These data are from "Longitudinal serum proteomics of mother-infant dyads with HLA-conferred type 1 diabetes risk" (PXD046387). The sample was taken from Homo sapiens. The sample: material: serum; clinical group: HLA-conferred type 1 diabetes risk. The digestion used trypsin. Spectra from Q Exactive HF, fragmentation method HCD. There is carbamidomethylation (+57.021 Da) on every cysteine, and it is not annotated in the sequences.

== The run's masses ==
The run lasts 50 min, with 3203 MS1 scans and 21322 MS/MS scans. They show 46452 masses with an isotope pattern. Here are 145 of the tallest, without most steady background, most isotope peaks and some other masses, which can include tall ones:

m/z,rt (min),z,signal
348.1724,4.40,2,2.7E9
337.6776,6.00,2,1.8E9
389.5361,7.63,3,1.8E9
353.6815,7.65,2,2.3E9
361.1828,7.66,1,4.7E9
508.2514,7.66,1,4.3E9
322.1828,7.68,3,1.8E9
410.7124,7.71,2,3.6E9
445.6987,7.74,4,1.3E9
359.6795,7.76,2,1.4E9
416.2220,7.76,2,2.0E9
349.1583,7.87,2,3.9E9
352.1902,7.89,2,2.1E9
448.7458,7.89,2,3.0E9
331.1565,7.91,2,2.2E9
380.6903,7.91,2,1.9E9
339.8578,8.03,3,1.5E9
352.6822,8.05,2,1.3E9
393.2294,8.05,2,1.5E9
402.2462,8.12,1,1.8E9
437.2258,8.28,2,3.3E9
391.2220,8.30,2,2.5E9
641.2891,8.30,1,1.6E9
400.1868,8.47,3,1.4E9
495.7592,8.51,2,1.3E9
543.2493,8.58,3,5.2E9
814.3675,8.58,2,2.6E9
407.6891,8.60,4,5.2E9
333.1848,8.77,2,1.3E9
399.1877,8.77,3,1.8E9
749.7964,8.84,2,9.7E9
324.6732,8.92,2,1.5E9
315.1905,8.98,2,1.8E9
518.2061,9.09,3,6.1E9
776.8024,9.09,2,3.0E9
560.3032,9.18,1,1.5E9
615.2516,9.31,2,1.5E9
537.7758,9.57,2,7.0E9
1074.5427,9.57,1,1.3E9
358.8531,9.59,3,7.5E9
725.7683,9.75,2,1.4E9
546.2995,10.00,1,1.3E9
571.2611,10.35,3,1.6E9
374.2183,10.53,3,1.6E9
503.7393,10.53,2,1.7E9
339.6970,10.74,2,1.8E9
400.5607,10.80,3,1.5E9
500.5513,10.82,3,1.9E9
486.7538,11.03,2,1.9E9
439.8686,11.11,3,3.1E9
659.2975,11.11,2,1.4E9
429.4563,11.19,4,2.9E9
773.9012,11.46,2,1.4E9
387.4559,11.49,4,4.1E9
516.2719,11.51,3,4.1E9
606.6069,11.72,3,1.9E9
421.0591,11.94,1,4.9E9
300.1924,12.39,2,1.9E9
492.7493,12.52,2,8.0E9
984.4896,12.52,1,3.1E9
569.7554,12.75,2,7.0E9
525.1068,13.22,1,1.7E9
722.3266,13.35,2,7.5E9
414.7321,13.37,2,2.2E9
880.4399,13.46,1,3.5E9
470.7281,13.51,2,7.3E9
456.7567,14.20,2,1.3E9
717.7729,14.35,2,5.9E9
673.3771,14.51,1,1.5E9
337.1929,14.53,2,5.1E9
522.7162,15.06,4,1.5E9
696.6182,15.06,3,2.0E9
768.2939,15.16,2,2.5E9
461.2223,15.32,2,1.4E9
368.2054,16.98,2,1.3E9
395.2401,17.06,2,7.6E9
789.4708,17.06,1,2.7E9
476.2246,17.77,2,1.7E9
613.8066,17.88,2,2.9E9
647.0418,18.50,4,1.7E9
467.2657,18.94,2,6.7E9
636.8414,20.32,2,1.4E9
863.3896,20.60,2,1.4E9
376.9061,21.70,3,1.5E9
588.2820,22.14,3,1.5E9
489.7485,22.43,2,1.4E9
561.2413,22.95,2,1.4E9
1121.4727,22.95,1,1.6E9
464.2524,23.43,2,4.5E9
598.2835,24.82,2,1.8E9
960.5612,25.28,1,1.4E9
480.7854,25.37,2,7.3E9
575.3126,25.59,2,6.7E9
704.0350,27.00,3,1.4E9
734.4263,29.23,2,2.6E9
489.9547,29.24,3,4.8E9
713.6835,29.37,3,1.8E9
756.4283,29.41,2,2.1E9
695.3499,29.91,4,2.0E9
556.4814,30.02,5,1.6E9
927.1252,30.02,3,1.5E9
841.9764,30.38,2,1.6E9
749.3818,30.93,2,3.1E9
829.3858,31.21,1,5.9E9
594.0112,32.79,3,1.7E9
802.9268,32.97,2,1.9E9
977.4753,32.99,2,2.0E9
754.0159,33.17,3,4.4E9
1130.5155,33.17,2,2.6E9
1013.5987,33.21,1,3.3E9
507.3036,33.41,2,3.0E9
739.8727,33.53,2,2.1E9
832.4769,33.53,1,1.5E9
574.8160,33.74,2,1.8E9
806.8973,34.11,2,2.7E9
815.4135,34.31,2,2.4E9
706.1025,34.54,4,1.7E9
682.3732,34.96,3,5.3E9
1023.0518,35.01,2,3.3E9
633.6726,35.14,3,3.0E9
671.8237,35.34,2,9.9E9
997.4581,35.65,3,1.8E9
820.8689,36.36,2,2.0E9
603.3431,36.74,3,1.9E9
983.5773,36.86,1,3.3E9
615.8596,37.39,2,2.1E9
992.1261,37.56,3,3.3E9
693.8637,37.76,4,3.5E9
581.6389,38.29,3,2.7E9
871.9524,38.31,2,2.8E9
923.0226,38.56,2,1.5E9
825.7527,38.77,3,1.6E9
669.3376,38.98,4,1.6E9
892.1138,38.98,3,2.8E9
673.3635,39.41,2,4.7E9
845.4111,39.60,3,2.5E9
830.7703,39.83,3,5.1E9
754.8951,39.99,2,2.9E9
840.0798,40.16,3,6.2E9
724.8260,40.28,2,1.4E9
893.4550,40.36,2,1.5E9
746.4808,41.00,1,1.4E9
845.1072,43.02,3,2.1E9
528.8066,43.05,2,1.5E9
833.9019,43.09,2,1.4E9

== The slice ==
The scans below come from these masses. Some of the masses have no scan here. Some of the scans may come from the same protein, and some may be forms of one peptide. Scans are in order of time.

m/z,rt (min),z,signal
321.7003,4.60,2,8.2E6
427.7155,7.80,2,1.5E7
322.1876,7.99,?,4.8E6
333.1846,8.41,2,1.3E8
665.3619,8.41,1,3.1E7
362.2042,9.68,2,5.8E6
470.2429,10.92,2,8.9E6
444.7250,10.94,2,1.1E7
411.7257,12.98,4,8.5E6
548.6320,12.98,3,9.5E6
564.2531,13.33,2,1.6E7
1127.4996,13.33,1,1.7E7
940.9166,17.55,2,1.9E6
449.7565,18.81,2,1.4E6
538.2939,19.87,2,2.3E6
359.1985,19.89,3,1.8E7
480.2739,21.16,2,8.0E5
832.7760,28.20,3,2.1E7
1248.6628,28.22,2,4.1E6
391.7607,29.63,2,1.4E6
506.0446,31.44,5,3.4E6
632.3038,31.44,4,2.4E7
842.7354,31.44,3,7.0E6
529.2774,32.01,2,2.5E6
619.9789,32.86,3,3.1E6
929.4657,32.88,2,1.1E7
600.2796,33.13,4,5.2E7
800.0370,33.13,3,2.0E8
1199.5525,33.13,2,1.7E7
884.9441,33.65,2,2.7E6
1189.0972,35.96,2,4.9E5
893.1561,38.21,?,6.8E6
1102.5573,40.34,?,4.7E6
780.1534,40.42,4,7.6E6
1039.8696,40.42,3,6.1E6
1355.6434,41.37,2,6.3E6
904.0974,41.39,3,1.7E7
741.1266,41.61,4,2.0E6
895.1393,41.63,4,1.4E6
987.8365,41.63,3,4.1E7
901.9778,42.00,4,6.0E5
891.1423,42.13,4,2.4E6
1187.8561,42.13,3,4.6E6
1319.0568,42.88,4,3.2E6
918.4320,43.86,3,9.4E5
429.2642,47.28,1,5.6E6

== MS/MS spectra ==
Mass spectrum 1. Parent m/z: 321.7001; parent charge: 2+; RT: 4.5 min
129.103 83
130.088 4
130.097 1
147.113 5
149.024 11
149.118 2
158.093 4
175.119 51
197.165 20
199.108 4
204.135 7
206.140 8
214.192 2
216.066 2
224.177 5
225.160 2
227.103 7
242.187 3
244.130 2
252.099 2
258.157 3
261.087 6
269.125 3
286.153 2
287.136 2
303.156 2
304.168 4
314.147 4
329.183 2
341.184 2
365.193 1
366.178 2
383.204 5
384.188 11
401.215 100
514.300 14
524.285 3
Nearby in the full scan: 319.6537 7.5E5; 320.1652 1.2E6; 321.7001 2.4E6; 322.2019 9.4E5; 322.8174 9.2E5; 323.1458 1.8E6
Likeliest peptide: KPAGAAK
Certainty: very weak, 35%
Identified fragments: y(1)-H2O at 129.103; y(1)-NH3 at 130.088; y(1) at 147.113; y(4)-NH3 at 329.183; y(6) at 514.300

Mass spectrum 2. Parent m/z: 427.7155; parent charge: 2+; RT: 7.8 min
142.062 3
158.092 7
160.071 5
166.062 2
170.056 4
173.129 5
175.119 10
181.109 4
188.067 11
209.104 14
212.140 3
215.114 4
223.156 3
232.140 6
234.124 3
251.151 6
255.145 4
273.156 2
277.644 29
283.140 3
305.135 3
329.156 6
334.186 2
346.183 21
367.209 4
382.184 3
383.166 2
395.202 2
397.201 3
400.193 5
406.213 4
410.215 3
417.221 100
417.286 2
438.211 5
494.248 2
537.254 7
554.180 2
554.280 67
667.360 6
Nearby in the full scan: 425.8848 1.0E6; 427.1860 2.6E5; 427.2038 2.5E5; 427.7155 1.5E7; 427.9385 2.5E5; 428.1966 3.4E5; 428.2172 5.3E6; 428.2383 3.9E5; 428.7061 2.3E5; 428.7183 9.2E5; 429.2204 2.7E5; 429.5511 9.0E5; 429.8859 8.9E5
Likeliest peptide: (carb)-GSLHANGR
Certainty: strong, 90%
Identified fragments: y(1)-NH3 at 158.092; a(2) at 160.071; b(2)-H2O at 170.056; y(1) at 175.119; internal HA-CO at 181.109; b(2) at 188.067; internal HA at 209.104; y(2)-NH3 at 215.114; internal LH-CO at 223.156; y(2) at 232.140; internal LH at 251.151; a(3) at 273.156; y(5)^2 at 277.644; b(3)-H2O at 283.140; y(3)-NH3 at 329.156; y(6)^2 at 334.186; y(3) at 346.183; y(4)-NH3 at 400.193; a(4) at 410.215; y(4) at 417.221; b(4) at 438.211; y(5)-NH3 at 537.254; y(5) at 554.280; y(6) at 667.360

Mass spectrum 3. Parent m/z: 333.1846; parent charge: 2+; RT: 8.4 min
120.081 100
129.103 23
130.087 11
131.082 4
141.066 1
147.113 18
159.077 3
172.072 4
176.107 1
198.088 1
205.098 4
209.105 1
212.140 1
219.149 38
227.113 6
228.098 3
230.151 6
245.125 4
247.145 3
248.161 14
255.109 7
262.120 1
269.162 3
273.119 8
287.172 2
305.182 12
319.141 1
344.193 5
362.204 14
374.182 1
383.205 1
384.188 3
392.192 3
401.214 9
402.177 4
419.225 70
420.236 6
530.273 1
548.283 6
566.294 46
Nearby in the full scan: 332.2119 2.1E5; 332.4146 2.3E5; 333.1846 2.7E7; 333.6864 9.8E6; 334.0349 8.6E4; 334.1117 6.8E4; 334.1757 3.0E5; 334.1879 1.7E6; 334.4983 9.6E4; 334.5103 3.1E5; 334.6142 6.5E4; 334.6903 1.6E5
Likeliest peptide: VFGGGTK
Certainty: very strong, 99%
Identified fragments: F immonium at 120.081; y(1)-H2O at 129.103; y(1)-NH3 at 130.087; internal GT-CO at 131.082; internal GT-H2O at 141.066; y(1) at 147.113; internal GT at 159.077; internal GGG at 172.072; internal FG at 205.098; a(2) at 219.149; y(2)-H2O at 230.151; b(2) at 247.145; y(2) at 248.161; internal FGG at 262.120; internal GGGT at 273.119; y(3)-H2O at 287.172; y(3) at 305.182; internal FGGG at 319.141; y(4)-H2O at 344.193; y(4) at 362.204; y(5)-H2O at 401.214; y(5) at 419.225; y(6)-H2O at 548.283; y(6) at 566.294

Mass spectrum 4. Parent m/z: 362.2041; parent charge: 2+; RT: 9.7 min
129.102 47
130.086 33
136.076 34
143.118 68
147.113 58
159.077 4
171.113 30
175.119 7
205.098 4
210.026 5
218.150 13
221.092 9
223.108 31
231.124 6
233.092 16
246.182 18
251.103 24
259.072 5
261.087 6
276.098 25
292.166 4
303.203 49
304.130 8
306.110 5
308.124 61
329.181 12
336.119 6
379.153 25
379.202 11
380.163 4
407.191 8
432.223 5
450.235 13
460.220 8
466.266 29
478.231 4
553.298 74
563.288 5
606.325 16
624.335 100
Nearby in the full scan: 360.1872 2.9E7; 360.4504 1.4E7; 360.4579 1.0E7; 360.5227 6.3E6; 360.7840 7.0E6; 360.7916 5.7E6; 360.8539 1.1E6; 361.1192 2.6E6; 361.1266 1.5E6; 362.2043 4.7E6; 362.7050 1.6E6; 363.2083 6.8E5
Likeliest peptide: VASYGVK
Certainty: very strong, 99%
Identified fragments: y(1)-H2O at 129.102; y(1)-NH3 at 130.086; Y immonium at 136.076; a(2) at 143.118; y(1) at 147.113; internal AS at 159.077; b(2) at 171.113; internal YG at 221.092; internal SY-CO at 223.108; internal SY-H2O at 233.092; y(2) at 246.182; internal SY at 251.103; y(3) at 303.203; internal SYG at 308.124; internal SYGV at 407.191; a(5) at 450.235; b(5)-H2O at 460.220; y(4) at 466.266; b(5) at 478.231; y(5) at 553.298; y(6)-H2O at 606.325; y(6) at 624.335

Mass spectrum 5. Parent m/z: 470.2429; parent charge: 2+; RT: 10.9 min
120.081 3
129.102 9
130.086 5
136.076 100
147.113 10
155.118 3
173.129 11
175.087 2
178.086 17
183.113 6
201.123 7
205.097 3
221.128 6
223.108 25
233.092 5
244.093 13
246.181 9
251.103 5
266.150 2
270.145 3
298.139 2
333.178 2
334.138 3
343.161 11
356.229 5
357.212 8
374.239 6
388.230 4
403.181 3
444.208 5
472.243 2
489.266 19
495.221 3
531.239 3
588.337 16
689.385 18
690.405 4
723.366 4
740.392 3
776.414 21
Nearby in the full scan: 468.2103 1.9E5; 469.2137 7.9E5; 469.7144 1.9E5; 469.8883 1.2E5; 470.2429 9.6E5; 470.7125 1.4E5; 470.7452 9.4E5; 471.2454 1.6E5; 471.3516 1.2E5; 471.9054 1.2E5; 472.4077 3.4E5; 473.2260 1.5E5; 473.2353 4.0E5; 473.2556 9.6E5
Likeliest peptide: YSTVDQVK
Certainty: very strong, 99%
Identified fragments: y(1)-H2O at 129.102; y(1)-NH3 at 130.086; Y immonium at 136.076; y(1) at 147.113; internal TV-CO at 173.129; internal TV-H2O at 183.113; internal TV at 201.123; a(2) at 223.108; b(2)-H2O at 233.092; internal DQ at 244.093; y(2) at 246.181; b(2) at 251.103; b(3)-H2O at 334.138; internal VDQ at 343.161; y(3)-H2O at 356.229; y(3)-NH3 at 357.212; y(3) at 374.239; internal STVD at 403.181; internal TVDQ at 444.208; y(4)-NH3 at 472.243; y(4) at 489.266; y(5) at 588.337; y(6) at 689.385; y(7) at 776.414

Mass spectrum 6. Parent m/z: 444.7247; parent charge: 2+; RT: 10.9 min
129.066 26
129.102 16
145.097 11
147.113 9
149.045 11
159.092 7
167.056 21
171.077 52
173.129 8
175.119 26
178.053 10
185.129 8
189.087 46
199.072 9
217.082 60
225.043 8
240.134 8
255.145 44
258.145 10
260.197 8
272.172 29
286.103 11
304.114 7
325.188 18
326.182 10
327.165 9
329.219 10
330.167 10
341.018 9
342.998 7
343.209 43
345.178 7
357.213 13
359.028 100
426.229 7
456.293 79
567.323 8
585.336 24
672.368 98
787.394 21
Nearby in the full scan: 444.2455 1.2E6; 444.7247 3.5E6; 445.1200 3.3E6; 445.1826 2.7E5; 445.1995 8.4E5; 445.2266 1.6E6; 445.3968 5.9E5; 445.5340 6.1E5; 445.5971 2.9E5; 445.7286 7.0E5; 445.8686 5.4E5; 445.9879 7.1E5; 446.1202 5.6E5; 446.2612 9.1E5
Likeliest peptide: TDSELAPR
Certainty: very strong, 99%
Identified fragments: y(1) at 175.119; internal LA at 185.129; a(2) at 189.087; b(2)-H2O at 199.072; b(2) at 217.082; y(2)-NH3 at 255.145; y(2) at 272.172; b(3)-H2O at 286.103; b(3) at 304.114; y(3)-NH3 at 326.182; internal SEL at 330.167; y(3) at 343.209; y(4) at 456.293; y(5)-H2O at 567.323; y(5) at 585.336; y(6) at 672.368; y(7) at 787.394

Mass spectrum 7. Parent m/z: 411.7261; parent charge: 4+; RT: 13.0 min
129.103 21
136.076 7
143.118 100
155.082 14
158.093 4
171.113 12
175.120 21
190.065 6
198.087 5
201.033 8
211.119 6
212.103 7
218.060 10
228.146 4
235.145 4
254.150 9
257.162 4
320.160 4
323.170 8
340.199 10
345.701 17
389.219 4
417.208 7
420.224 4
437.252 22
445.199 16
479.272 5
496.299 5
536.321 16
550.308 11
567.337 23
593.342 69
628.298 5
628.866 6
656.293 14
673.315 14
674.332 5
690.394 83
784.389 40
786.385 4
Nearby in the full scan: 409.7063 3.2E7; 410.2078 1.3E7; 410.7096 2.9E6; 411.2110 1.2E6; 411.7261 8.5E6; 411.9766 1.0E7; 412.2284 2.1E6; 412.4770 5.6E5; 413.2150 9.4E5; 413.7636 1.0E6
Likeliest peptide: GLGCARPNKPGVYVR
Certainty: very strong, 99%
Identified fragments: Y immonium at 136.076; a(2) at 143.118; internal PG at 155.082; y(1)-NH3 at 158.093; b(2) at 171.113; y(1) at 175.120; internal GC-CO at 190.065; internal PN at 212.103; internal GC at 218.060; internal AR at 228.146; internal PGV at 254.150; y(2)-NH3 at 257.162; internal GVY at 320.160; internal PNK at 340.199; y(6)^2 at 345.701; y(3)-NH3 at 420.224; y(3) at 437.252; internal GCAR at 445.199; internal RPNK at 496.299; y(4) at 536.321; y(5) at 593.342; y(11)^2 at 628.866; y(6) at 690.394

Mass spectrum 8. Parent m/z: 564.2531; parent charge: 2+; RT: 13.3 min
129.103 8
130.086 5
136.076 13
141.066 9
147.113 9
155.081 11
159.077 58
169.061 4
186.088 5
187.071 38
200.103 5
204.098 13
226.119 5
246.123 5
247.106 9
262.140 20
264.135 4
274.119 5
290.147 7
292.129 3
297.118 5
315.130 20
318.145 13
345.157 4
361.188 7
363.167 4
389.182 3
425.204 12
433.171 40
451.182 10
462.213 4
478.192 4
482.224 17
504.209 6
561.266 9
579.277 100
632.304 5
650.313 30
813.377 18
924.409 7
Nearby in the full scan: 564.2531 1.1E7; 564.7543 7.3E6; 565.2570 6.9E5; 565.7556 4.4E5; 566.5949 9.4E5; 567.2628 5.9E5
Likeliest peptide: DAQYAPGYDK
Certainty: very strong, 99%
Identified fragments: y(1)-H2O at 129.103; y(1)-NH3 at 130.086; Y immonium at 136.076; y(1) at 147.113; internal PG at 155.081; a(2) at 159.077; b(2)-H2O at 169.061; b(2) at 187.071; internal AQ at 200.103; internal APG at 226.119; y(2) at 262.140; internal QY-CO at 264.135; internal QY at 292.129; b(3)-H2O at 297.118; b(3) at 315.130; internal PGY at 318.145; internal AQY at 363.167; internal YAPG at 389.182; y(3) at 425.204; internal PGYD at 433.171; y(8)-H2O^2 at 462.213; b(4) at 478.192; y(4) at 482.224; y(5)-H2O at 561.266; y(5) at 579.277; y(6)-H2O at 632.304; y(6) at 650.313; y(7) at 813.377; y(8)-NH3 at 924.409

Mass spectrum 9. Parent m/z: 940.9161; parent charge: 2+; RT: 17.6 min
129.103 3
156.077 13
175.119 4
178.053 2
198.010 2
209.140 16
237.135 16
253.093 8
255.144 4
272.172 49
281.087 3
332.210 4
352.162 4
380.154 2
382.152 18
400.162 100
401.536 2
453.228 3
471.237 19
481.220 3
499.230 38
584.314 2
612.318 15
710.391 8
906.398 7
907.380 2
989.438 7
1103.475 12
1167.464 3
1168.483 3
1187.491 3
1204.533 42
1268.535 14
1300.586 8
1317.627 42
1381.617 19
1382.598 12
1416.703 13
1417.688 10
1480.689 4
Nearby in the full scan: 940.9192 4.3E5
Likeliest peptide: FDHVITNM(ox)NNNYEPR picked at isotope +1
Certainty: very weak, 15%
Lower-ranked matches: FDHVITN(deam)M(ox)NNNYEPR, very weak, 5%; FDHVITNM(ox)N(deam)NNYEPR, very weak, 5%; FDHVITNM(ox)NN(deam)NYEPR, very weak, 5%
Identified fragments, taking the likeliest candidate: y(1) at 175.119; internal HV-CO at 209.140; internal HV at 237.135; internal DH at 253.093; y(2)-NH3 at 255.144; y(2) at 272.172; internal DHV at 352.162; b(3)-H2O at 382.152; b(3) at 400.162; a(4) at 471.237; b(4)-H2O at 481.220; b(4) at 499.230; b(5) at 612.318; y(8)-CH4SO at 989.438; y(10)-CH4SO at 1204.533; y(10) at 1268.535; y(11)-CH4SO at 1317.627; y(11) at 1381.617; y(12) at 1480.689

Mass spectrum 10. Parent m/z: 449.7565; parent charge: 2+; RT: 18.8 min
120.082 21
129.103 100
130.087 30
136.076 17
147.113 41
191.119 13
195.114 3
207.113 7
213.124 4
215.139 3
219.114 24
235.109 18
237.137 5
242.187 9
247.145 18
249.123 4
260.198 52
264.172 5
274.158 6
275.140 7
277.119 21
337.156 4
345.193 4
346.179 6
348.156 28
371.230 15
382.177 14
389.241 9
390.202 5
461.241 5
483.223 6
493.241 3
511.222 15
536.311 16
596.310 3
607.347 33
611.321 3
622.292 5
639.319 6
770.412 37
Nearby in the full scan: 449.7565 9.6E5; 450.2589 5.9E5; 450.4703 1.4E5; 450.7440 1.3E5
Likeliest peptide: KYAFELK
Certainty: very strong, 99%
Identified fragments: F immonium at 120.082; y(1)-H2O at 129.103; y(1)-NH3 at 130.087; Y immonium at 136.076; y(1) at 147.113; internal AF-CO at 191.119; internal YA-CO at 207.113; internal AF at 219.114; internal YA at 235.109; y(2)-H2O at 242.187; internal FE-CO at 249.123; y(2) at 260.198; a(2) at 264.172; b(2)-H2O at 274.158; b(2)-NH3 at 275.140; internal FE at 277.119; b(3)-H2O at 345.193; b(3)-NH3 at 346.179; internal AFE at 348.156; y(3)-H2O at 371.230; internal YAF at 382.177; y(3) at 389.241; internal FEL at 390.202; internal AFEL at 461.241; internal YAFE at 511.222; y(4) at 536.311; y(5) at 607.347; a(5) at 611.321; b(5)-NH3 at 622.292; b(5) at 639.319; y(6) at 770.412

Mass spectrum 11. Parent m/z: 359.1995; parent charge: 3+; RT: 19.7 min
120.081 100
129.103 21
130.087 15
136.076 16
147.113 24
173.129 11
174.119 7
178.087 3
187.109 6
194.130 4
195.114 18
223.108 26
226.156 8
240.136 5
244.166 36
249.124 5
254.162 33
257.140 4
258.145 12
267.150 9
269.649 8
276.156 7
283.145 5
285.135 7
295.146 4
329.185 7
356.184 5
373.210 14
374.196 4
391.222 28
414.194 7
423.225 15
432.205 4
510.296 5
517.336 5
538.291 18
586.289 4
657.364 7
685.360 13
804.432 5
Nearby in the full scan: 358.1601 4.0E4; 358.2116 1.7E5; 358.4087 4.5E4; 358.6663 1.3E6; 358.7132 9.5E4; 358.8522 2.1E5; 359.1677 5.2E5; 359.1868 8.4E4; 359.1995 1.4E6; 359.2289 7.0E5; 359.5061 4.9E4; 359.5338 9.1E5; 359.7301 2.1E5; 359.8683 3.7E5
Likeliest peptide: RPHFFFPK
Certainty: very strong, 99%
Identified fragments: F immonium at 120.081; y(1)-H2O at 129.103; y(1)-NH3 at 130.087; y(1) at 147.113; b(3)-H2O^2 at 187.109; y(2)-H2O at 226.156; y(2) at 244.166; b(2) at 254.162; internal HF-CO at 257.140; internal FF-CO at 267.150; b(4)^2 at 269.649; internal HF at 285.135; internal FF at 295.146; b(3)-H2O at 373.210; b(3)-NH3 at 374.196; b(3) at 391.222; internal HFF at 432.205; a(4) at 510.296; b(4) at 538.291; a(5) at 657.364; b(5) at 685.360

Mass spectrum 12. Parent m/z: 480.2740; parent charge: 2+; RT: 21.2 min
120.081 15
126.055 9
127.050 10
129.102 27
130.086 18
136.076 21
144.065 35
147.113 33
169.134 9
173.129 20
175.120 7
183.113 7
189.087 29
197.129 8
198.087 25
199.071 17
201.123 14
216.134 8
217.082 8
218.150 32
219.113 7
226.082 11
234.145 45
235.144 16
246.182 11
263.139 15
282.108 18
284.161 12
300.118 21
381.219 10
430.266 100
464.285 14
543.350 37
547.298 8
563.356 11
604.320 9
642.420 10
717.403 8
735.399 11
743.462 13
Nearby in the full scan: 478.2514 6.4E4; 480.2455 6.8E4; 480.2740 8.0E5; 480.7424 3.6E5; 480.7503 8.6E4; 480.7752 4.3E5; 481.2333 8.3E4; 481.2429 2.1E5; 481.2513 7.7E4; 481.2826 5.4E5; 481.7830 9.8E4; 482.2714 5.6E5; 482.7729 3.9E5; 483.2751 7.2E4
Likeliest peptide: DTTVIPVSK
Certainty: very strong, 99%
Identified fragments: y(1)-H2O at 129.102; y(1)-NH3 at 130.086; y(1) at 147.113; internal PV-CO at 169.134; internal TV-CO at 173.129; internal TV-H2O at 183.113; a(2) at 189.087; internal PV at 197.129; b(2)-H2O at 199.071; internal TV at 201.123; y(2)-H2O at 216.134; b(2) at 217.082; y(2) at 234.145; internal PVS at 284.161; b(3)-H2O at 300.118; y(4) at 430.266; y(5) at 543.350; y(6) at 642.420; y(7) at 743.462

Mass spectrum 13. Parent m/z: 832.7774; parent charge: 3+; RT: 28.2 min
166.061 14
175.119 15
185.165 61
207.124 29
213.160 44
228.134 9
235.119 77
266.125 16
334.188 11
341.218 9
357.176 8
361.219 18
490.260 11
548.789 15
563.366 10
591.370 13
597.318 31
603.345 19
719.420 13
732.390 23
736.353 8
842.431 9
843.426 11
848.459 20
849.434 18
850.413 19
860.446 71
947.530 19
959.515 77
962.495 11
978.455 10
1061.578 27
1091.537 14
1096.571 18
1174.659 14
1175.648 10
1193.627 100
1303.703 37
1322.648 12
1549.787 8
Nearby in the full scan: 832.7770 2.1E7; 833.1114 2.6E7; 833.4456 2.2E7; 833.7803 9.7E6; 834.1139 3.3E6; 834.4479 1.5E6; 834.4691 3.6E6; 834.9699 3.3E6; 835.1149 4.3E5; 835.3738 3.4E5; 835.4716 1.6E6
Likeliest peptide: VILGAHQEVNLEPHVQEIEVSR
Certainty: very strong, 99%
Identified fragments: y(1) at 175.119; a(2) at 185.165; internal PH-CO at 207.124; b(2) at 213.160; internal NL at 228.134; internal PH at 235.119; internal HQ at 266.125; internal PHV at 334.188; internal QEV at 357.176; y(3) at 361.219; y(4) at 490.260; y(9)^2 at 548.789; a(6) at 563.366; b(6) at 591.370; y(10)^2 at 597.318; y(5) at 603.345; b(7) at 719.420; y(6) at 732.390; y(7)-H2O at 842.431; y(7)-NH3 at 843.426; b(8) at 848.459; y(7) at 860.446; b(9) at 947.530; y(8) at 959.515; b(10) at 1061.578; y(9) at 1096.571; b(11) at 1174.659; y(10) at 1193.627; b(12) at 1303.703; y(13) at 1549.787

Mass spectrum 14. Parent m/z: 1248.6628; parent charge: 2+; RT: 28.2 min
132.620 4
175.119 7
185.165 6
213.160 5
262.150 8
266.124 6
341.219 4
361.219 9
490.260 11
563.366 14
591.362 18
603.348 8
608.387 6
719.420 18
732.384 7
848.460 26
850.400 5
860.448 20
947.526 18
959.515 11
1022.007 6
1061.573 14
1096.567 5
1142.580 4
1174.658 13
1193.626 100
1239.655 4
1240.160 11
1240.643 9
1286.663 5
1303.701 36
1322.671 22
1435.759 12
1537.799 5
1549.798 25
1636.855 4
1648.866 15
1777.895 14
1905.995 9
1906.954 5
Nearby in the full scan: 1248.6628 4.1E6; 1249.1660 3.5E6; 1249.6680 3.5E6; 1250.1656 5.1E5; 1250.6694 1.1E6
The same neutral mass as scan 13, at another charge and at about the same time. The peaks in common include that scan's y(4), y(5), y(6), y(7), y(8), y(9), y(10) and y(13).
Likeliest peptide: VILGAHQEVNLEPHVQEIEVSR
Certainty: very strong, 99%
Identified fragments: y(1) at 175.119; a(2) at 185.165; b(2) at 213.160; y(2) at 262.150; internal HQ at 266.124; y(3) at 361.219; y(4) at 490.260; a(6) at 563.366; b(6) at 591.362; y(5) at 603.348; b(7) at 719.420; y(6) at 732.384; b(8) at 848.460; y(7) at 860.448; b(9) at 947.526; y(8) at 959.515; y(17)^2 at 1022.007; b(10) at 1061.573; y(9) at 1096.567; y(20)^2 at 1142.580; b(11) at 1174.658; y(10) at 1193.626; precursor-H2O^2 at 1239.655; precursor-NH3^2 at 1240.160; b(12)-NH3 at 1286.663; b(12) at 1303.701; y(11) at 1322.671; y(12) at 1435.759; b(14) at 1537.799; y(13) at 1549.798; y(14) at 1648.866; y(15) at 1777.895

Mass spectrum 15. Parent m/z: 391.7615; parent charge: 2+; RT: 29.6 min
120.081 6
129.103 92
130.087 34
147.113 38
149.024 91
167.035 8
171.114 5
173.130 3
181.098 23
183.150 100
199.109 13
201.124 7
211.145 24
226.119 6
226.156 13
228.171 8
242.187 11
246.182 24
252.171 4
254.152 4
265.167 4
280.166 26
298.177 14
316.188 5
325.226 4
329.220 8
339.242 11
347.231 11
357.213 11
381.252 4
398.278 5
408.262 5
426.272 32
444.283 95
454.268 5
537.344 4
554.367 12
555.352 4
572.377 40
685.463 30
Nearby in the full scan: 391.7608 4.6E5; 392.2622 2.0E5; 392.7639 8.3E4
Likeliest peptide: PKSLLPK
Certainty: moderate, 65%
Lower-ranked matches: PALVGVVK, very weak, 5%
Identified fragments, taking the likeliest candidate: y(1)-H2O at 129.103; y(1)-NH3 at 130.087; y(1) at 147.113; b(2) at 226.156; y(3)-H2O at 339.242; a(4) at 398.278; b(4)-H2O at 408.262; b(4) at 426.272; y(6) at 685.463

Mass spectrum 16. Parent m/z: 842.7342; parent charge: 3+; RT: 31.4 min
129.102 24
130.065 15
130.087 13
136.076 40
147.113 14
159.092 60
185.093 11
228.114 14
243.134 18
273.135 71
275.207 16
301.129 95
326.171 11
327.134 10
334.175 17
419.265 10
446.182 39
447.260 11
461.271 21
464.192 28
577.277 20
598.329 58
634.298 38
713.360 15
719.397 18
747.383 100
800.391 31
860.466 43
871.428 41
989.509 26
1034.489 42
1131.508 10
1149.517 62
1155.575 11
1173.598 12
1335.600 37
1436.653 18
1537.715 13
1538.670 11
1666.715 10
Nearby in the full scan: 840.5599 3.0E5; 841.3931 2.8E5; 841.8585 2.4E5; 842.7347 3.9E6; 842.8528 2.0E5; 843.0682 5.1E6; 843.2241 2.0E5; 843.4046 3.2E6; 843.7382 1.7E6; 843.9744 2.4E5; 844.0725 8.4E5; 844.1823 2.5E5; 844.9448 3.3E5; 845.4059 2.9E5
Likeliest peptide: HYYIGIIETTWDYASDHGEKK
Certainty: very strong, 99%
Identified fragments: y(1)-H2O at 129.102; y(1)-NH3 at 130.087; Y immonium at 136.076; y(1) at 147.113; W immonium at 159.092; internal IE at 243.134; a(2) at 273.135; y(2) at 275.207; b(2) at 301.129; internal YY at 327.134; internal YIG at 334.175; b(3)-H2O at 446.182; internal YIGI at 447.260; y(4) at 461.271; b(3) at 464.192; b(4) at 577.277; y(5) at 598.329; b(5) at 634.298; y(6) at 713.360; b(6) at 747.383; y(7) at 800.391; b(7) at 860.466; y(8) at 871.428; b(8) at 989.509; y(9) at 1034.489; y(10)-H2O at 1131.508; y(10) at 1149.517; b(10)-H2O at 1173.598; y(11) at 1335.600; y(12) at 1436.653

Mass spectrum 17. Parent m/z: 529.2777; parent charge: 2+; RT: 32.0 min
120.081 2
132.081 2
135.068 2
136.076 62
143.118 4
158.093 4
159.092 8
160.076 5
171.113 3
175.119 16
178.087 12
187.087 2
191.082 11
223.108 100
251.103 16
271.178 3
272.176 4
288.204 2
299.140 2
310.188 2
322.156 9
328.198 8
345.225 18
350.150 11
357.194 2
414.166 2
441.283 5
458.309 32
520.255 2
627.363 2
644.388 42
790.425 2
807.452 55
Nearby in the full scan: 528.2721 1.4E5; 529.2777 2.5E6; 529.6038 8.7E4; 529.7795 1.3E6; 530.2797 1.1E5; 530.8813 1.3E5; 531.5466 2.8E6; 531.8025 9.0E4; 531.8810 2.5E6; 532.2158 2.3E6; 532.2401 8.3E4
Likeliest peptide: SYYWIGIR
Certainty: very strong, 99%
Identified fragments: Y immonium at 136.076; internal IG-CO at 143.118; y(1)-NH3 at 158.093; W immonium at 159.092; internal IG at 171.113; y(1) at 175.119; a(2) at 223.108; b(2) at 251.103; y(2)-NH3 at 271.178; y(2) at 288.204; internal YW-CO at 322.156; y(3)-NH3 at 328.198; y(3) at 345.225; internal YW at 350.150; internal WIG at 357.194; b(3) at 414.166; y(4)-NH3 at 441.283; y(4) at 458.309; internal YWIG at 520.255; y(5)-NH3 at 627.363; y(5) at 644.388; y(6)-NH3 at 790.425; y(6) at 807.452

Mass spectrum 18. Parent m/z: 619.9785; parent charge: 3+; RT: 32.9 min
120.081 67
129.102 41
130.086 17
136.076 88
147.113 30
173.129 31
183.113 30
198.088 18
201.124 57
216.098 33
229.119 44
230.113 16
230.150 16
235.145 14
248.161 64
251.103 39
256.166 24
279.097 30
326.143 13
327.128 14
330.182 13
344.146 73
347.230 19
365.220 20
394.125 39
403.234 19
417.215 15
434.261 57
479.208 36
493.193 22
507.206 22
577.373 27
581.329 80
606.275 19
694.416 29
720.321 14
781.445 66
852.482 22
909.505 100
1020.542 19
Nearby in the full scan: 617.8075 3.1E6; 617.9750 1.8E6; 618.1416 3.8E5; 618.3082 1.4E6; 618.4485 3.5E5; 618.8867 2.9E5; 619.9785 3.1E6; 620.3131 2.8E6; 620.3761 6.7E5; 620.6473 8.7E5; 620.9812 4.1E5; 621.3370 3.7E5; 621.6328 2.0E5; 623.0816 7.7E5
Likeliest peptide: LDDYVNTQGASLFSVTK
Certainty: very strong, 99%
Identified fragments: F immonium at 120.081; y(1)-H2O at 129.102; y(1)-NH3 at 130.086; Y immonium at 136.076; y(1) at 147.113; internal NT-H2O at 198.088; a(2) at 201.124; internal NT at 216.098; b(2) at 229.119; internal TQ at 230.113; y(2)-H2O at 230.150; y(2) at 248.161; internal DY-CO at 251.103; internal DY at 279.097; b(3) at 344.146; y(3) at 347.230; internal DDY at 394.125; y(4) at 434.261; internal DDYV at 493.193; b(4) at 507.206; y(5) at 581.329; b(5) at 606.275; y(6) at 694.416; b(6) at 720.321; y(7) at 781.445; y(8) at 852.482; y(9) at 909.505; y(10)-NH3 at 1020.542

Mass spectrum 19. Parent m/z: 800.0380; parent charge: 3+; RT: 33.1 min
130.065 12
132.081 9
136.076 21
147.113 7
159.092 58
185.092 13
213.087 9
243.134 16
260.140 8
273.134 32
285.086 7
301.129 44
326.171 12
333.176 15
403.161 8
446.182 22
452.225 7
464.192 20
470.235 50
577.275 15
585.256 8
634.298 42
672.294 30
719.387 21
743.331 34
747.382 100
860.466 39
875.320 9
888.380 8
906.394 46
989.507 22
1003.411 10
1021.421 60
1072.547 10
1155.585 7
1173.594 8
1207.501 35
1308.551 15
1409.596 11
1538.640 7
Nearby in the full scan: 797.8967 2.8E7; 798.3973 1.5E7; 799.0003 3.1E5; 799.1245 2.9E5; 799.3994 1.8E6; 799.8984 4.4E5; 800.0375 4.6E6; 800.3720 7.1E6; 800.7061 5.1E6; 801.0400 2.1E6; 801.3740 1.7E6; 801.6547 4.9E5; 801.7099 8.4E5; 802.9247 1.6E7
Against scan 16, this peptide measures about 128.09 Da lighter. The peaks in common include scan 16's b(2), b(3), b(4), b(5), b(6), b(7), b(8) and y(1). Moved by the same mass: scan 16's y(4) to 333.176 (y(3) here), y(5) to 470.235 (y(4) here), y(7) to 672.294 (y(6) here), y(8) to 743.331 (y(7) here), y(9) to 906.394 (y(8) here).
Likeliest peptide: HYYIGIIETTWDYASDHGEK
Certainty: very strong, 99%
Identified fragments: Y immonium at 136.076; y(1) at 147.113; W immonium at 159.092; internal IE at 243.134; a(2) at 273.134; b(2) at 301.129; y(3) at 333.176; internal TWD at 403.161; b(3)-H2O at 446.182; y(4)-H2O at 452.225; b(3) at 464.192; y(4) at 470.235; b(4) at 577.275; y(5) at 585.256; b(5) at 634.298; y(6) at 672.294; a(6) at 719.387; y(7) at 743.331; b(6) at 747.382; b(7) at 860.466; y(8)-H2O at 888.380; y(8) at 906.394; b(8) at 989.507; y(9)-H2O at 1003.411; y(9) at 1021.421; b(9)-H2O at 1072.547; b(10)-H2O at 1173.594; y(10) at 1207.501; y(11) at 1308.551; y(12) at 1409.596; y(13) at 1538.640

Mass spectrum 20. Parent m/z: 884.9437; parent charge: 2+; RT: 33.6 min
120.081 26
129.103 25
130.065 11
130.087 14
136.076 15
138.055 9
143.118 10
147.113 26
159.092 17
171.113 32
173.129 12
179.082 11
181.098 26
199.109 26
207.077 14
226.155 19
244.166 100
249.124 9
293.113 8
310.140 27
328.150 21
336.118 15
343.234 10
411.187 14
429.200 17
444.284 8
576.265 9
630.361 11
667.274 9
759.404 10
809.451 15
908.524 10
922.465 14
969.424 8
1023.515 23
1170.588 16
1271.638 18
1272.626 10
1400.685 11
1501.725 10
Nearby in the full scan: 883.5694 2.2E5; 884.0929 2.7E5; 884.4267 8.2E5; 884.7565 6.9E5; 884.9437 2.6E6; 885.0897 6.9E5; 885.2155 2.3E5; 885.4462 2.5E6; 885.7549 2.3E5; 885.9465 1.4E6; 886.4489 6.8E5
Likeliest peptide: VAPTETFTYEWTVPK
Certainty: very strong, 99%
Identified fragments: F immonium at 120.081; y(1)-H2O at 129.103; y(1)-NH3 at 130.087; Y immonium at 136.076; a(2) at 143.118; y(1) at 147.113; W immonium at 159.092; b(2) at 171.113; internal PT-H2O at 181.098; internal PT at 199.109; y(2)-H2O at 226.155; y(2) at 244.166; internal TF at 249.124; internal YE at 293.113; internal PTE-H2O at 310.140; internal PTE at 328.150; y(3) at 343.234; internal PTET at 429.200; y(4) at 444.284; internal PTETF at 576.265; y(5) at 630.361; y(6) at 759.404; y(7) at 922.465; y(8) at 1023.515; y(9) at 1170.588; y(10) at 1271.638; y(11) at 1400.685; y(12) at 1501.725

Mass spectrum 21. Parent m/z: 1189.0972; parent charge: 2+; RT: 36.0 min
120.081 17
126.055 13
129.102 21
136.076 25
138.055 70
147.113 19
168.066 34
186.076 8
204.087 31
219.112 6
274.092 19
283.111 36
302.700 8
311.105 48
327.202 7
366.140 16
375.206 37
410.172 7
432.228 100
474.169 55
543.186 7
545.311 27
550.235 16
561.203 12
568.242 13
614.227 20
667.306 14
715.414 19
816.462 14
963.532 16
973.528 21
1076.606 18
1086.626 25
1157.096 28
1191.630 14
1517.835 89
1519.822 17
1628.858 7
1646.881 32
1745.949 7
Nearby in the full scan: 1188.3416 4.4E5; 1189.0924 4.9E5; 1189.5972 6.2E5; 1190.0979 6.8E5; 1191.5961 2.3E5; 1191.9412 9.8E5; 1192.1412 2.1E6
Likeliest peptide: M(ox)YYSAVEPTKDIFTGLIGPMK
Certainty: very strong, 99%
Identified fragments: F immonium at 120.081; y(1)-H2O at 129.102; Y immonium at 136.076; y(1) at 147.113; a(2) at 283.111; b(2) at 311.105; internal PTK at 327.202; y(3) at 375.206; b(3)-CH4SO at 410.172; y(4) at 432.228; b(3) at 474.169; b(4)-H2O at 543.186; y(5) at 545.311; b(4) at 561.203; b(5)-CH4SO at 568.242; b(5)-H2O at 614.227; b(6)-CH4SO at 667.306; y(7) at 715.414; y(8) at 816.462; y(9) at 963.532; y(10) at 1076.606; precursor-CH4SO^2 at 1157.096; y(14) at 1517.835; y(15)-H2O at 1628.858; y(15) at 1646.881; y(16) at 1745.949

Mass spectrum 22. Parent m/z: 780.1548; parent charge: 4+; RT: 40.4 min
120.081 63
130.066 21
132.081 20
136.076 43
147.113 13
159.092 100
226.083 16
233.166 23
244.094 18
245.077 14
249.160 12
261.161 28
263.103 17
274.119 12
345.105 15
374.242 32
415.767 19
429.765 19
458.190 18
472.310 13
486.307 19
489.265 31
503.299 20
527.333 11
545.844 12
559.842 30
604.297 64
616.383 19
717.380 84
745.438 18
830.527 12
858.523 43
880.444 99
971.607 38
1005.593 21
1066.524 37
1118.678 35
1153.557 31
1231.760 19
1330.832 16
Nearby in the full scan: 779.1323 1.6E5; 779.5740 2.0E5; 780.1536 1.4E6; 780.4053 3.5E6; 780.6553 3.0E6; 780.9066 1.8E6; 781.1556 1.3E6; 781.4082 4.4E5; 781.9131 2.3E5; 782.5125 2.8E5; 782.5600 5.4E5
Likeliest peptide: RKLEFALLFLVFDENESWYLDDNIK
Certainty: very strong, 99%
Identified fragments: F immonium at 120.081; Y immonium at 136.076; y(1) at 147.113; W immonium at 159.092; internal EN-H2O at 226.083; internal LF-CO at 233.166; internal EN at 244.094; internal DE at 245.077; internal LF at 261.161; internal FD at 263.103; internal SW at 274.119; internal DDN at 345.105; y(3) at 374.242; b(7)^2 at 429.765; internal LDDN at 458.190; b(8)^2 at 486.307; y(4) at 489.265; b(4) at 527.333; b(9)^2 at 559.842; y(5) at 604.297; b(10)^2 at 616.383; y(6) at 717.380; b(6) at 745.438; a(7) at 830.527; b(7) at 858.523; y(7) at 880.444; b(8) at 971.607; y(8) at 1066.524; b(9) at 1118.678; y(9) at 1153.557; b(10) at 1231.760; b(11) at 1330.832

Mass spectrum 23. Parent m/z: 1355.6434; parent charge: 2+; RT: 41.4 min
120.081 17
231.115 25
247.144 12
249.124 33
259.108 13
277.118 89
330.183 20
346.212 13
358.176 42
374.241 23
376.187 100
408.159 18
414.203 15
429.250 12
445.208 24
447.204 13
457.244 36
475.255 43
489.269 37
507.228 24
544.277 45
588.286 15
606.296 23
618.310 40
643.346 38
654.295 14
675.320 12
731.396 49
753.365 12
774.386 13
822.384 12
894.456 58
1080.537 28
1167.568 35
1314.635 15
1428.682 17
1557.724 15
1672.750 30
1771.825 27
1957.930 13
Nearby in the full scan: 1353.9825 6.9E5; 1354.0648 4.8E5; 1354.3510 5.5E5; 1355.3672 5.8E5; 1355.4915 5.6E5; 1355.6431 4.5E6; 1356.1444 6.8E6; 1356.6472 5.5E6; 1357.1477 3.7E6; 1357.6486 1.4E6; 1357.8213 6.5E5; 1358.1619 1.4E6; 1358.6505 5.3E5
Likeliest peptide: EFVVMFSVVDENFSWYLEDNIK
Certainty: very strong, 99%
Identified fragments: F immonium at 120.081; internal VM at 231.115; internal FV at 247.144; a(2) at 249.124; b(2)-H2O at 259.108; b(2) at 277.118; internal VVM at 330.183; internal FVV at 346.212; b(3)-H2O at 358.176; y(3) at 374.241; b(3) at 376.187; b(4)-H2O at 457.244; b(4) at 475.255; y(4) at 489.269; b(5)-H2O at 588.286; b(5) at 606.296; y(5) at 618.310; y(6) at 731.396; b(6) at 753.365; b(7)-H2O at 822.384; y(7) at 894.456; y(8) at 1080.537; y(9) at 1167.568; y(10) at 1314.635; y(11) at 1428.682; y(12) at 1557.724; y(13) at 1672.750; y(14) at 1771.825; y(16) at 1957.930

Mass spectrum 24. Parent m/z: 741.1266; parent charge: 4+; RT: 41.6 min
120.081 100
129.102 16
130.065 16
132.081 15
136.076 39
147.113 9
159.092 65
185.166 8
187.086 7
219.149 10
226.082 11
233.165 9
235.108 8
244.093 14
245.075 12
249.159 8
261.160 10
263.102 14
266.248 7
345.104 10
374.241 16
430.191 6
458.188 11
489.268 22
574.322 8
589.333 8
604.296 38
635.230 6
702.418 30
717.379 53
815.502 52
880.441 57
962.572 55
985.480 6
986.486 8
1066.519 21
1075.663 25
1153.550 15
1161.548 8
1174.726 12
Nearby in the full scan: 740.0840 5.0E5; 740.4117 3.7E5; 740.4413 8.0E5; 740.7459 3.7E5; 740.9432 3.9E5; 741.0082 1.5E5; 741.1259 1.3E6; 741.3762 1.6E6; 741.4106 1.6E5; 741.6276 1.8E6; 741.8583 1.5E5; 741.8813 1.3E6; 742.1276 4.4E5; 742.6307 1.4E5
Against scan 22, this peptide measures about 156.11 Da lighter. Recurring here: that scan's y(1), y(3), y(4), y(5), y(6), y(7), y(8) and y(9). Shifted by that mass: that scan's b(6) to 589.333 (b(5) here), b(7) to 702.418 (b(6) here), b(8) to 815.502 (b(7) here), b(9) to 962.572 (b(8) here), b(10) to 1075.663 (b(9) here).
Likeliest peptide: KLEFALLFLVFDENESWYLDDNIK
Certainty: very strong, 99%
Identified fragments: F immonium at 120.081; y(1)-H2O at 129.102; Y immonium at 136.076; y(1) at 147.113; W immonium at 159.092; internal EN-H2O at 226.082; internal LF-CO at 233.165; internal FD-CO at 235.108; internal EN at 244.093; internal DE at 245.075; internal LF at 261.160; internal FD at 263.102; internal DDN at 345.104; y(3) at 374.241; internal LDDN at 458.188; y(4) at 489.268; b(5) at 589.333; y(5) at 604.296; b(6) at 702.418; y(6) at 717.379; b(7) at 815.502; y(7) at 880.441; b(8) at 962.572; y(8) at 1066.519; b(9) at 1075.663; y(9) at 1153.550; b(10) at 1174.726

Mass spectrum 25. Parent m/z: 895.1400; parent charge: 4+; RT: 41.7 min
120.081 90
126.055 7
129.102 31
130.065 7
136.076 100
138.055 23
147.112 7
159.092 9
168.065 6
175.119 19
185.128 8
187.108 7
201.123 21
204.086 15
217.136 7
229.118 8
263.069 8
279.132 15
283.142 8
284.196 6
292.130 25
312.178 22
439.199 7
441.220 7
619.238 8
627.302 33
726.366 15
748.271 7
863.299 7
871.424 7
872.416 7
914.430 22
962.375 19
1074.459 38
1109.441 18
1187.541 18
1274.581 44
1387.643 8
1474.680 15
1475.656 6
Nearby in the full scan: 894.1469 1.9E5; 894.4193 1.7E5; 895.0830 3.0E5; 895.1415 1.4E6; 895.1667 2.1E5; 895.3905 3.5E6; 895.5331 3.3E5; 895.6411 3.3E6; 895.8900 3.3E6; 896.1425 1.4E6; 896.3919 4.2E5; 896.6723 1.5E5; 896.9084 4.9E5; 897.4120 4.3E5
Likeliest peptide: DM(ox)ENLEDVFYQMIDESQSLSLCGMVWEHR
Certainty: very strong, 99%
Identified fragments: F immonium at 120.081; Y immonium at 136.076; W immonium at 159.092; y(1) at 175.119; internal SL at 201.123; internal ID at 229.118; b(2) at 263.069; internal YQ at 292.130; y(2) at 312.178; internal FYQ at 439.199; y(3) at 441.220; b(5) at 619.238; y(4) at 627.302; y(5) at 726.366; b(7) at 863.299; y(7) at 914.430; b(8) at 962.375; y(8) at 1074.459; b(9) at 1109.441; y(9) at 1187.541; y(10) at 1274.581; y(11) at 1387.643; y(12) at 1474.680

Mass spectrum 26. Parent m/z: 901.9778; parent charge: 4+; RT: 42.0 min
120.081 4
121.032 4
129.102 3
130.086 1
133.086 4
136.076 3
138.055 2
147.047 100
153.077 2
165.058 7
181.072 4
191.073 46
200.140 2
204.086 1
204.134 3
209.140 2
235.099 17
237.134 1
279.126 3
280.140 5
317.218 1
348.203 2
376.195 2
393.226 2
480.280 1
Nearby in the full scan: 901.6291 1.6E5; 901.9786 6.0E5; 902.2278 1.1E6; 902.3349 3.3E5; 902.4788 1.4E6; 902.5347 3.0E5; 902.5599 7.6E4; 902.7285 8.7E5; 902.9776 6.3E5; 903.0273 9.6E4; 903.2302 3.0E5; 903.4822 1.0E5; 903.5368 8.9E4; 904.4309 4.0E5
Likeliest peptide: (carb)-HVIILMTDGLHNMGGDPITVIDEIRDLLYIGK
Certainty: very weak, 35%
Identified fragments: y(1)-H2O at 129.102; y(1)-NH3 at 130.086; Y immonium at 136.076; a(1) at 153.077; b(1) at 181.072; y(2) at 204.134; b(2) at 280.140; y(3) at 317.218; b(3) at 393.226; y(4) at 480.280

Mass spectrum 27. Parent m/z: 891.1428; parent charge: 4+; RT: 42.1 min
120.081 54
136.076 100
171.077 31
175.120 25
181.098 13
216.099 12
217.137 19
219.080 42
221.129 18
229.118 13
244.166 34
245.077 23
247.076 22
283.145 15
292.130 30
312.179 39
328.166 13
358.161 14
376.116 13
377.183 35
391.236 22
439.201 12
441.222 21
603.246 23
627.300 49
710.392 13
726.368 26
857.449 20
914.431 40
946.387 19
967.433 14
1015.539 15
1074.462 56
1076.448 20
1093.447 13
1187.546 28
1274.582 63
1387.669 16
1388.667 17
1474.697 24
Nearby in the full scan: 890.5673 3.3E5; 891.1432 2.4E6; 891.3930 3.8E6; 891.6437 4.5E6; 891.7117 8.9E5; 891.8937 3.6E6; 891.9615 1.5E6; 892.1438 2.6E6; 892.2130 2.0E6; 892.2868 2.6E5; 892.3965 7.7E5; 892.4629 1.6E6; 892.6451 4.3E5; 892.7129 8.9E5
Compared with scan 25, this peptide measures about 15.99 Da lighter. Recurring here: scan 25's y(4), y(5), y(7), y(8), y(9), y(10), y(11) and y(12). Shifted by that mass: scan 25's b(2) to 247.076, b(5) to 603.246, b(8) to 946.387, b(9) to 1093.447.
Likeliest peptide: DMENLEDVFYQMIDESQSLSLCGMVWEHR
Certainty: very strong, 99%
Identified fragments: F immonium at 120.081; Y immonium at 136.076; y(1) at 175.120; internal SQ at 216.099; a(2) at 219.080; internal ID at 229.118; internal ED at 245.077; b(2) at 247.076; internal YQ at 292.130; y(2) at 312.179; internal LED at 358.161; b(3) at 376.116; internal FYQ at 439.201; y(3) at 441.222; b(5) at 603.246; y(4) at 627.300; y(5) at 726.368; y(7) at 914.431; b(8) at 946.387; y(16)^2 at 967.433; y(8) at 1074.462; b(9) at 1093.447; y(9) at 1187.546; y(10) at 1274.582; y(11) at 1387.669; y(11) 13C at 1388.667; y(12) at 1474.697

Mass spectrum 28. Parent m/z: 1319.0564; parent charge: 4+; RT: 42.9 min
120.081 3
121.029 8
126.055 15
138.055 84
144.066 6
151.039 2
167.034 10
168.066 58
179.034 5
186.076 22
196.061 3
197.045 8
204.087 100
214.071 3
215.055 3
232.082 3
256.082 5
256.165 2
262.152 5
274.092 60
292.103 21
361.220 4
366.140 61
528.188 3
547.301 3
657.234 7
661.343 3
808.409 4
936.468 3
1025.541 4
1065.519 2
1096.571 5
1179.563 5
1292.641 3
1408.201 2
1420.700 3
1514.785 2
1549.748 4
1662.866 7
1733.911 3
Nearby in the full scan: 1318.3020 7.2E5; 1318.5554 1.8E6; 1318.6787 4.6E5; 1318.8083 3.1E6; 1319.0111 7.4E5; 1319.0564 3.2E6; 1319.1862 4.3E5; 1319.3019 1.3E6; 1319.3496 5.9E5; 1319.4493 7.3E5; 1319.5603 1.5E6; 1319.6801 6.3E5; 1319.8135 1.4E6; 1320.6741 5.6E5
Likeliest peptide: unknown

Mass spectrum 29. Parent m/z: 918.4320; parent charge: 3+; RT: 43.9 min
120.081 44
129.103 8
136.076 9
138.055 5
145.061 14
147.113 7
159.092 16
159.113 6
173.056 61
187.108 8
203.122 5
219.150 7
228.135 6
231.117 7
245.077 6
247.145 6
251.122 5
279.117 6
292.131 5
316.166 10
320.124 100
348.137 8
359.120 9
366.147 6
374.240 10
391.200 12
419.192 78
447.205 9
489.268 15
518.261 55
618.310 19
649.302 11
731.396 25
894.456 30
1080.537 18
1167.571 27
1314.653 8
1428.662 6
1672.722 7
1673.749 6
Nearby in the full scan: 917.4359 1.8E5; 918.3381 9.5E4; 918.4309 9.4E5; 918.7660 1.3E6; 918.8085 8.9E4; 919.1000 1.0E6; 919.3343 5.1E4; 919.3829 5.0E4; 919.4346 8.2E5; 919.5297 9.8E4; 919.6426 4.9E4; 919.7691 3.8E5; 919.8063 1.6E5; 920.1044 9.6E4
Relative to scan 23, the neutral mass is about 43.00 Da heavier. Shared peaks include that scan's y(3), y(4), y(5), y(6), y(7), y(8) and y(9). Shifted by that mass: scan 23's b(2) to 320.124, b(3) to 419.192, b(4) to 518.261, b(5) to 649.302.
Likeliest peptide: (carb)-EFVVMFSVVDENFSWYLEDNIK
Certainty: strong, 90%
Identified fragments: F immonium at 120.081; y(1)-H2O at 129.103; Y immonium at 136.076; a(1) at 145.061; y(1) at 147.113; W immonium at 159.092; internal SV-CO at 159.113; b(1) at 173.056; internal SV at 187.108; internal VM-CO at 203.122; internal FV-CO at 219.150; internal NI at 228.135; internal VM at 231.117; internal DE at 245.077; internal FV at 247.145; internal MF-CO at 251.122; internal MF at 279.117; a(2) at 292.131; b(2) at 320.124; internal MFS-H2O at 348.137; internal DEN at 359.120; internal MFS at 366.147; y(3) at 374.240; a(3) at 391.200; b(3) at 419.192; y(4) at 489.268; b(4) at 518.261; y(5) at 618.310; b(5) at 649.302; y(6) at 731.396; y(7) at 894.456; y(8) at 1080.537; y(9) at 1167.571; b(14) at 1673.749

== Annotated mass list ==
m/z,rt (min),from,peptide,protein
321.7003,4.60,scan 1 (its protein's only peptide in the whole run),KPAGAAK (only a guess),"H1-4 (or a close relative), if the peptide is right (rests on one peptide)"
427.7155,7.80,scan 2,(carb)-GSLHANGR,CP
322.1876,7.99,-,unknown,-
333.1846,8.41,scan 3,VFGGGTK,-
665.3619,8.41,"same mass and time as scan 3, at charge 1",VFGGGTK,-
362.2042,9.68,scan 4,VASYGVK,CFB
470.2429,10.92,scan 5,YSTVDQVK,CP
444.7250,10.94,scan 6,TDSELAPR,SELENOP
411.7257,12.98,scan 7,GLGCARPNKPGVYVR,PLG
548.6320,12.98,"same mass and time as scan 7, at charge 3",GLGCARPNKPGVYVR,PLG
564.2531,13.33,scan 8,DAQYAPGYDK,CFB
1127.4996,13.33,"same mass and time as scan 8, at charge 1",DAQYAPGYDK,CFB
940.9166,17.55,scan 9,FDHVITNM(ox)NNNYEPR picked at isotope +1 (only a guess),"C1QB, if the peptide is right"
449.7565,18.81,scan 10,KYAFELK,C9 (or a close relative)
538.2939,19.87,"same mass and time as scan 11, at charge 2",RPHFFFPK,CLU
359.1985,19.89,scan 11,RPHFFFPK,CLU
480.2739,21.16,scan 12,DTTVIPVSK,MASP1
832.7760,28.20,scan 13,VILGAHQEVNLEPHVQEIEVSR,PLG
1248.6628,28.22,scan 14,VILGAHQEVNLEPHVQEIEVSR,PLG
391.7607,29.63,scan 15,PKSLLPK (uncertain),-
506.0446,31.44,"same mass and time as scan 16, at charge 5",HYYIGIIETTWDYASDHGEKK,CP
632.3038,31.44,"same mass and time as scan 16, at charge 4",HYYIGIIETTWDYASDHGEKK,CP
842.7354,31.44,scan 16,HYYIGIIETTWDYASDHGEKK,CP
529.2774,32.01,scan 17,SYYWIGIR,SELL (or a close relative)
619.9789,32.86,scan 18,LDDYVNTQGASLFSVTK,PLG
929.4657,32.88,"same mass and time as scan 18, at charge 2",LDDYVNTQGASLFSVTK,PLG
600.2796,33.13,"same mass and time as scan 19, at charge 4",HYYIGIIETTWDYASDHGEK,CP
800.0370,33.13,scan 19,HYYIGIIETTWDYASDHGEK,CP
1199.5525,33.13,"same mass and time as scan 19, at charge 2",HYYIGIIETTWDYASDHGEK,CP
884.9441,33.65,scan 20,VAPTETFTYEWTVPK,CP
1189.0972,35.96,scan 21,M(ox)YYSAVEPTKDIFTGLIGPMK,CP
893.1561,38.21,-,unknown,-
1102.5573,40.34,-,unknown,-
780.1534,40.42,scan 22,RKLEFALLFLVFDENESWYLDDNIK,CP
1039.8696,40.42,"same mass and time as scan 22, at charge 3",RKLEFALLFLVFDENESWYLDDNIK,CP
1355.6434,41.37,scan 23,EFVVMFSVVDENFSWYLEDNIK,CP
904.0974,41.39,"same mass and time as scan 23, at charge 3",EFVVMFSVVDENFSWYLEDNIK,CP
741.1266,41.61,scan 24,KLEFALLFLVFDENESWYLDDNIK,CP
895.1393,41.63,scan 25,DM(ox)ENLEDVFYQMIDESQSLSLCGMVWEHR,CFB
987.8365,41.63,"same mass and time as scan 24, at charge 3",KLEFALLFLVFDENESWYLDDNIK,CP
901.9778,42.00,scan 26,(carb)-HVIILMTDGLHNMGGDPITVIDEIRDLLYIGK (only a guess),"CFB, if the peptide is right"
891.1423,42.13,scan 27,DMENLEDVFYQMIDESQSLSLCGMVWEHR,CFB
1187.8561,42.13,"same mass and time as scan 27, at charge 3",DMENLEDVFYQMIDESQSLSLCGMVWEHR,CFB
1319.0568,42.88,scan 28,unknown,-
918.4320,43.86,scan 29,(carb)-EFVVMFSVVDENFSWYLEDNIK,CP
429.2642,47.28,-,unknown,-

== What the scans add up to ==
- Scans 2, 5, 16, 19, 20, 21, 22, 23, 24 and 29: 9 peptides of Ceruloplasmin (CP, P00450). These scans cover residues 23-43, 216-237, 509-523, 538-558, 563-570, 880-887 and 912-936 of its 1065 residues.
- Scans 4, 8, 25 and 27: 3 peptides of Complement factor B (CFB, P00751). These scans cover residues 300-306, 457-485 and 659-668 of its 764 residues. Scan 26 may belong here too.
- Scans 7, 13, 14 and 18: 3 peptides of Plasminogen (PLG, P00747). These scans cover residues 22-38, 635-656 and 781-795 of its 810 residues.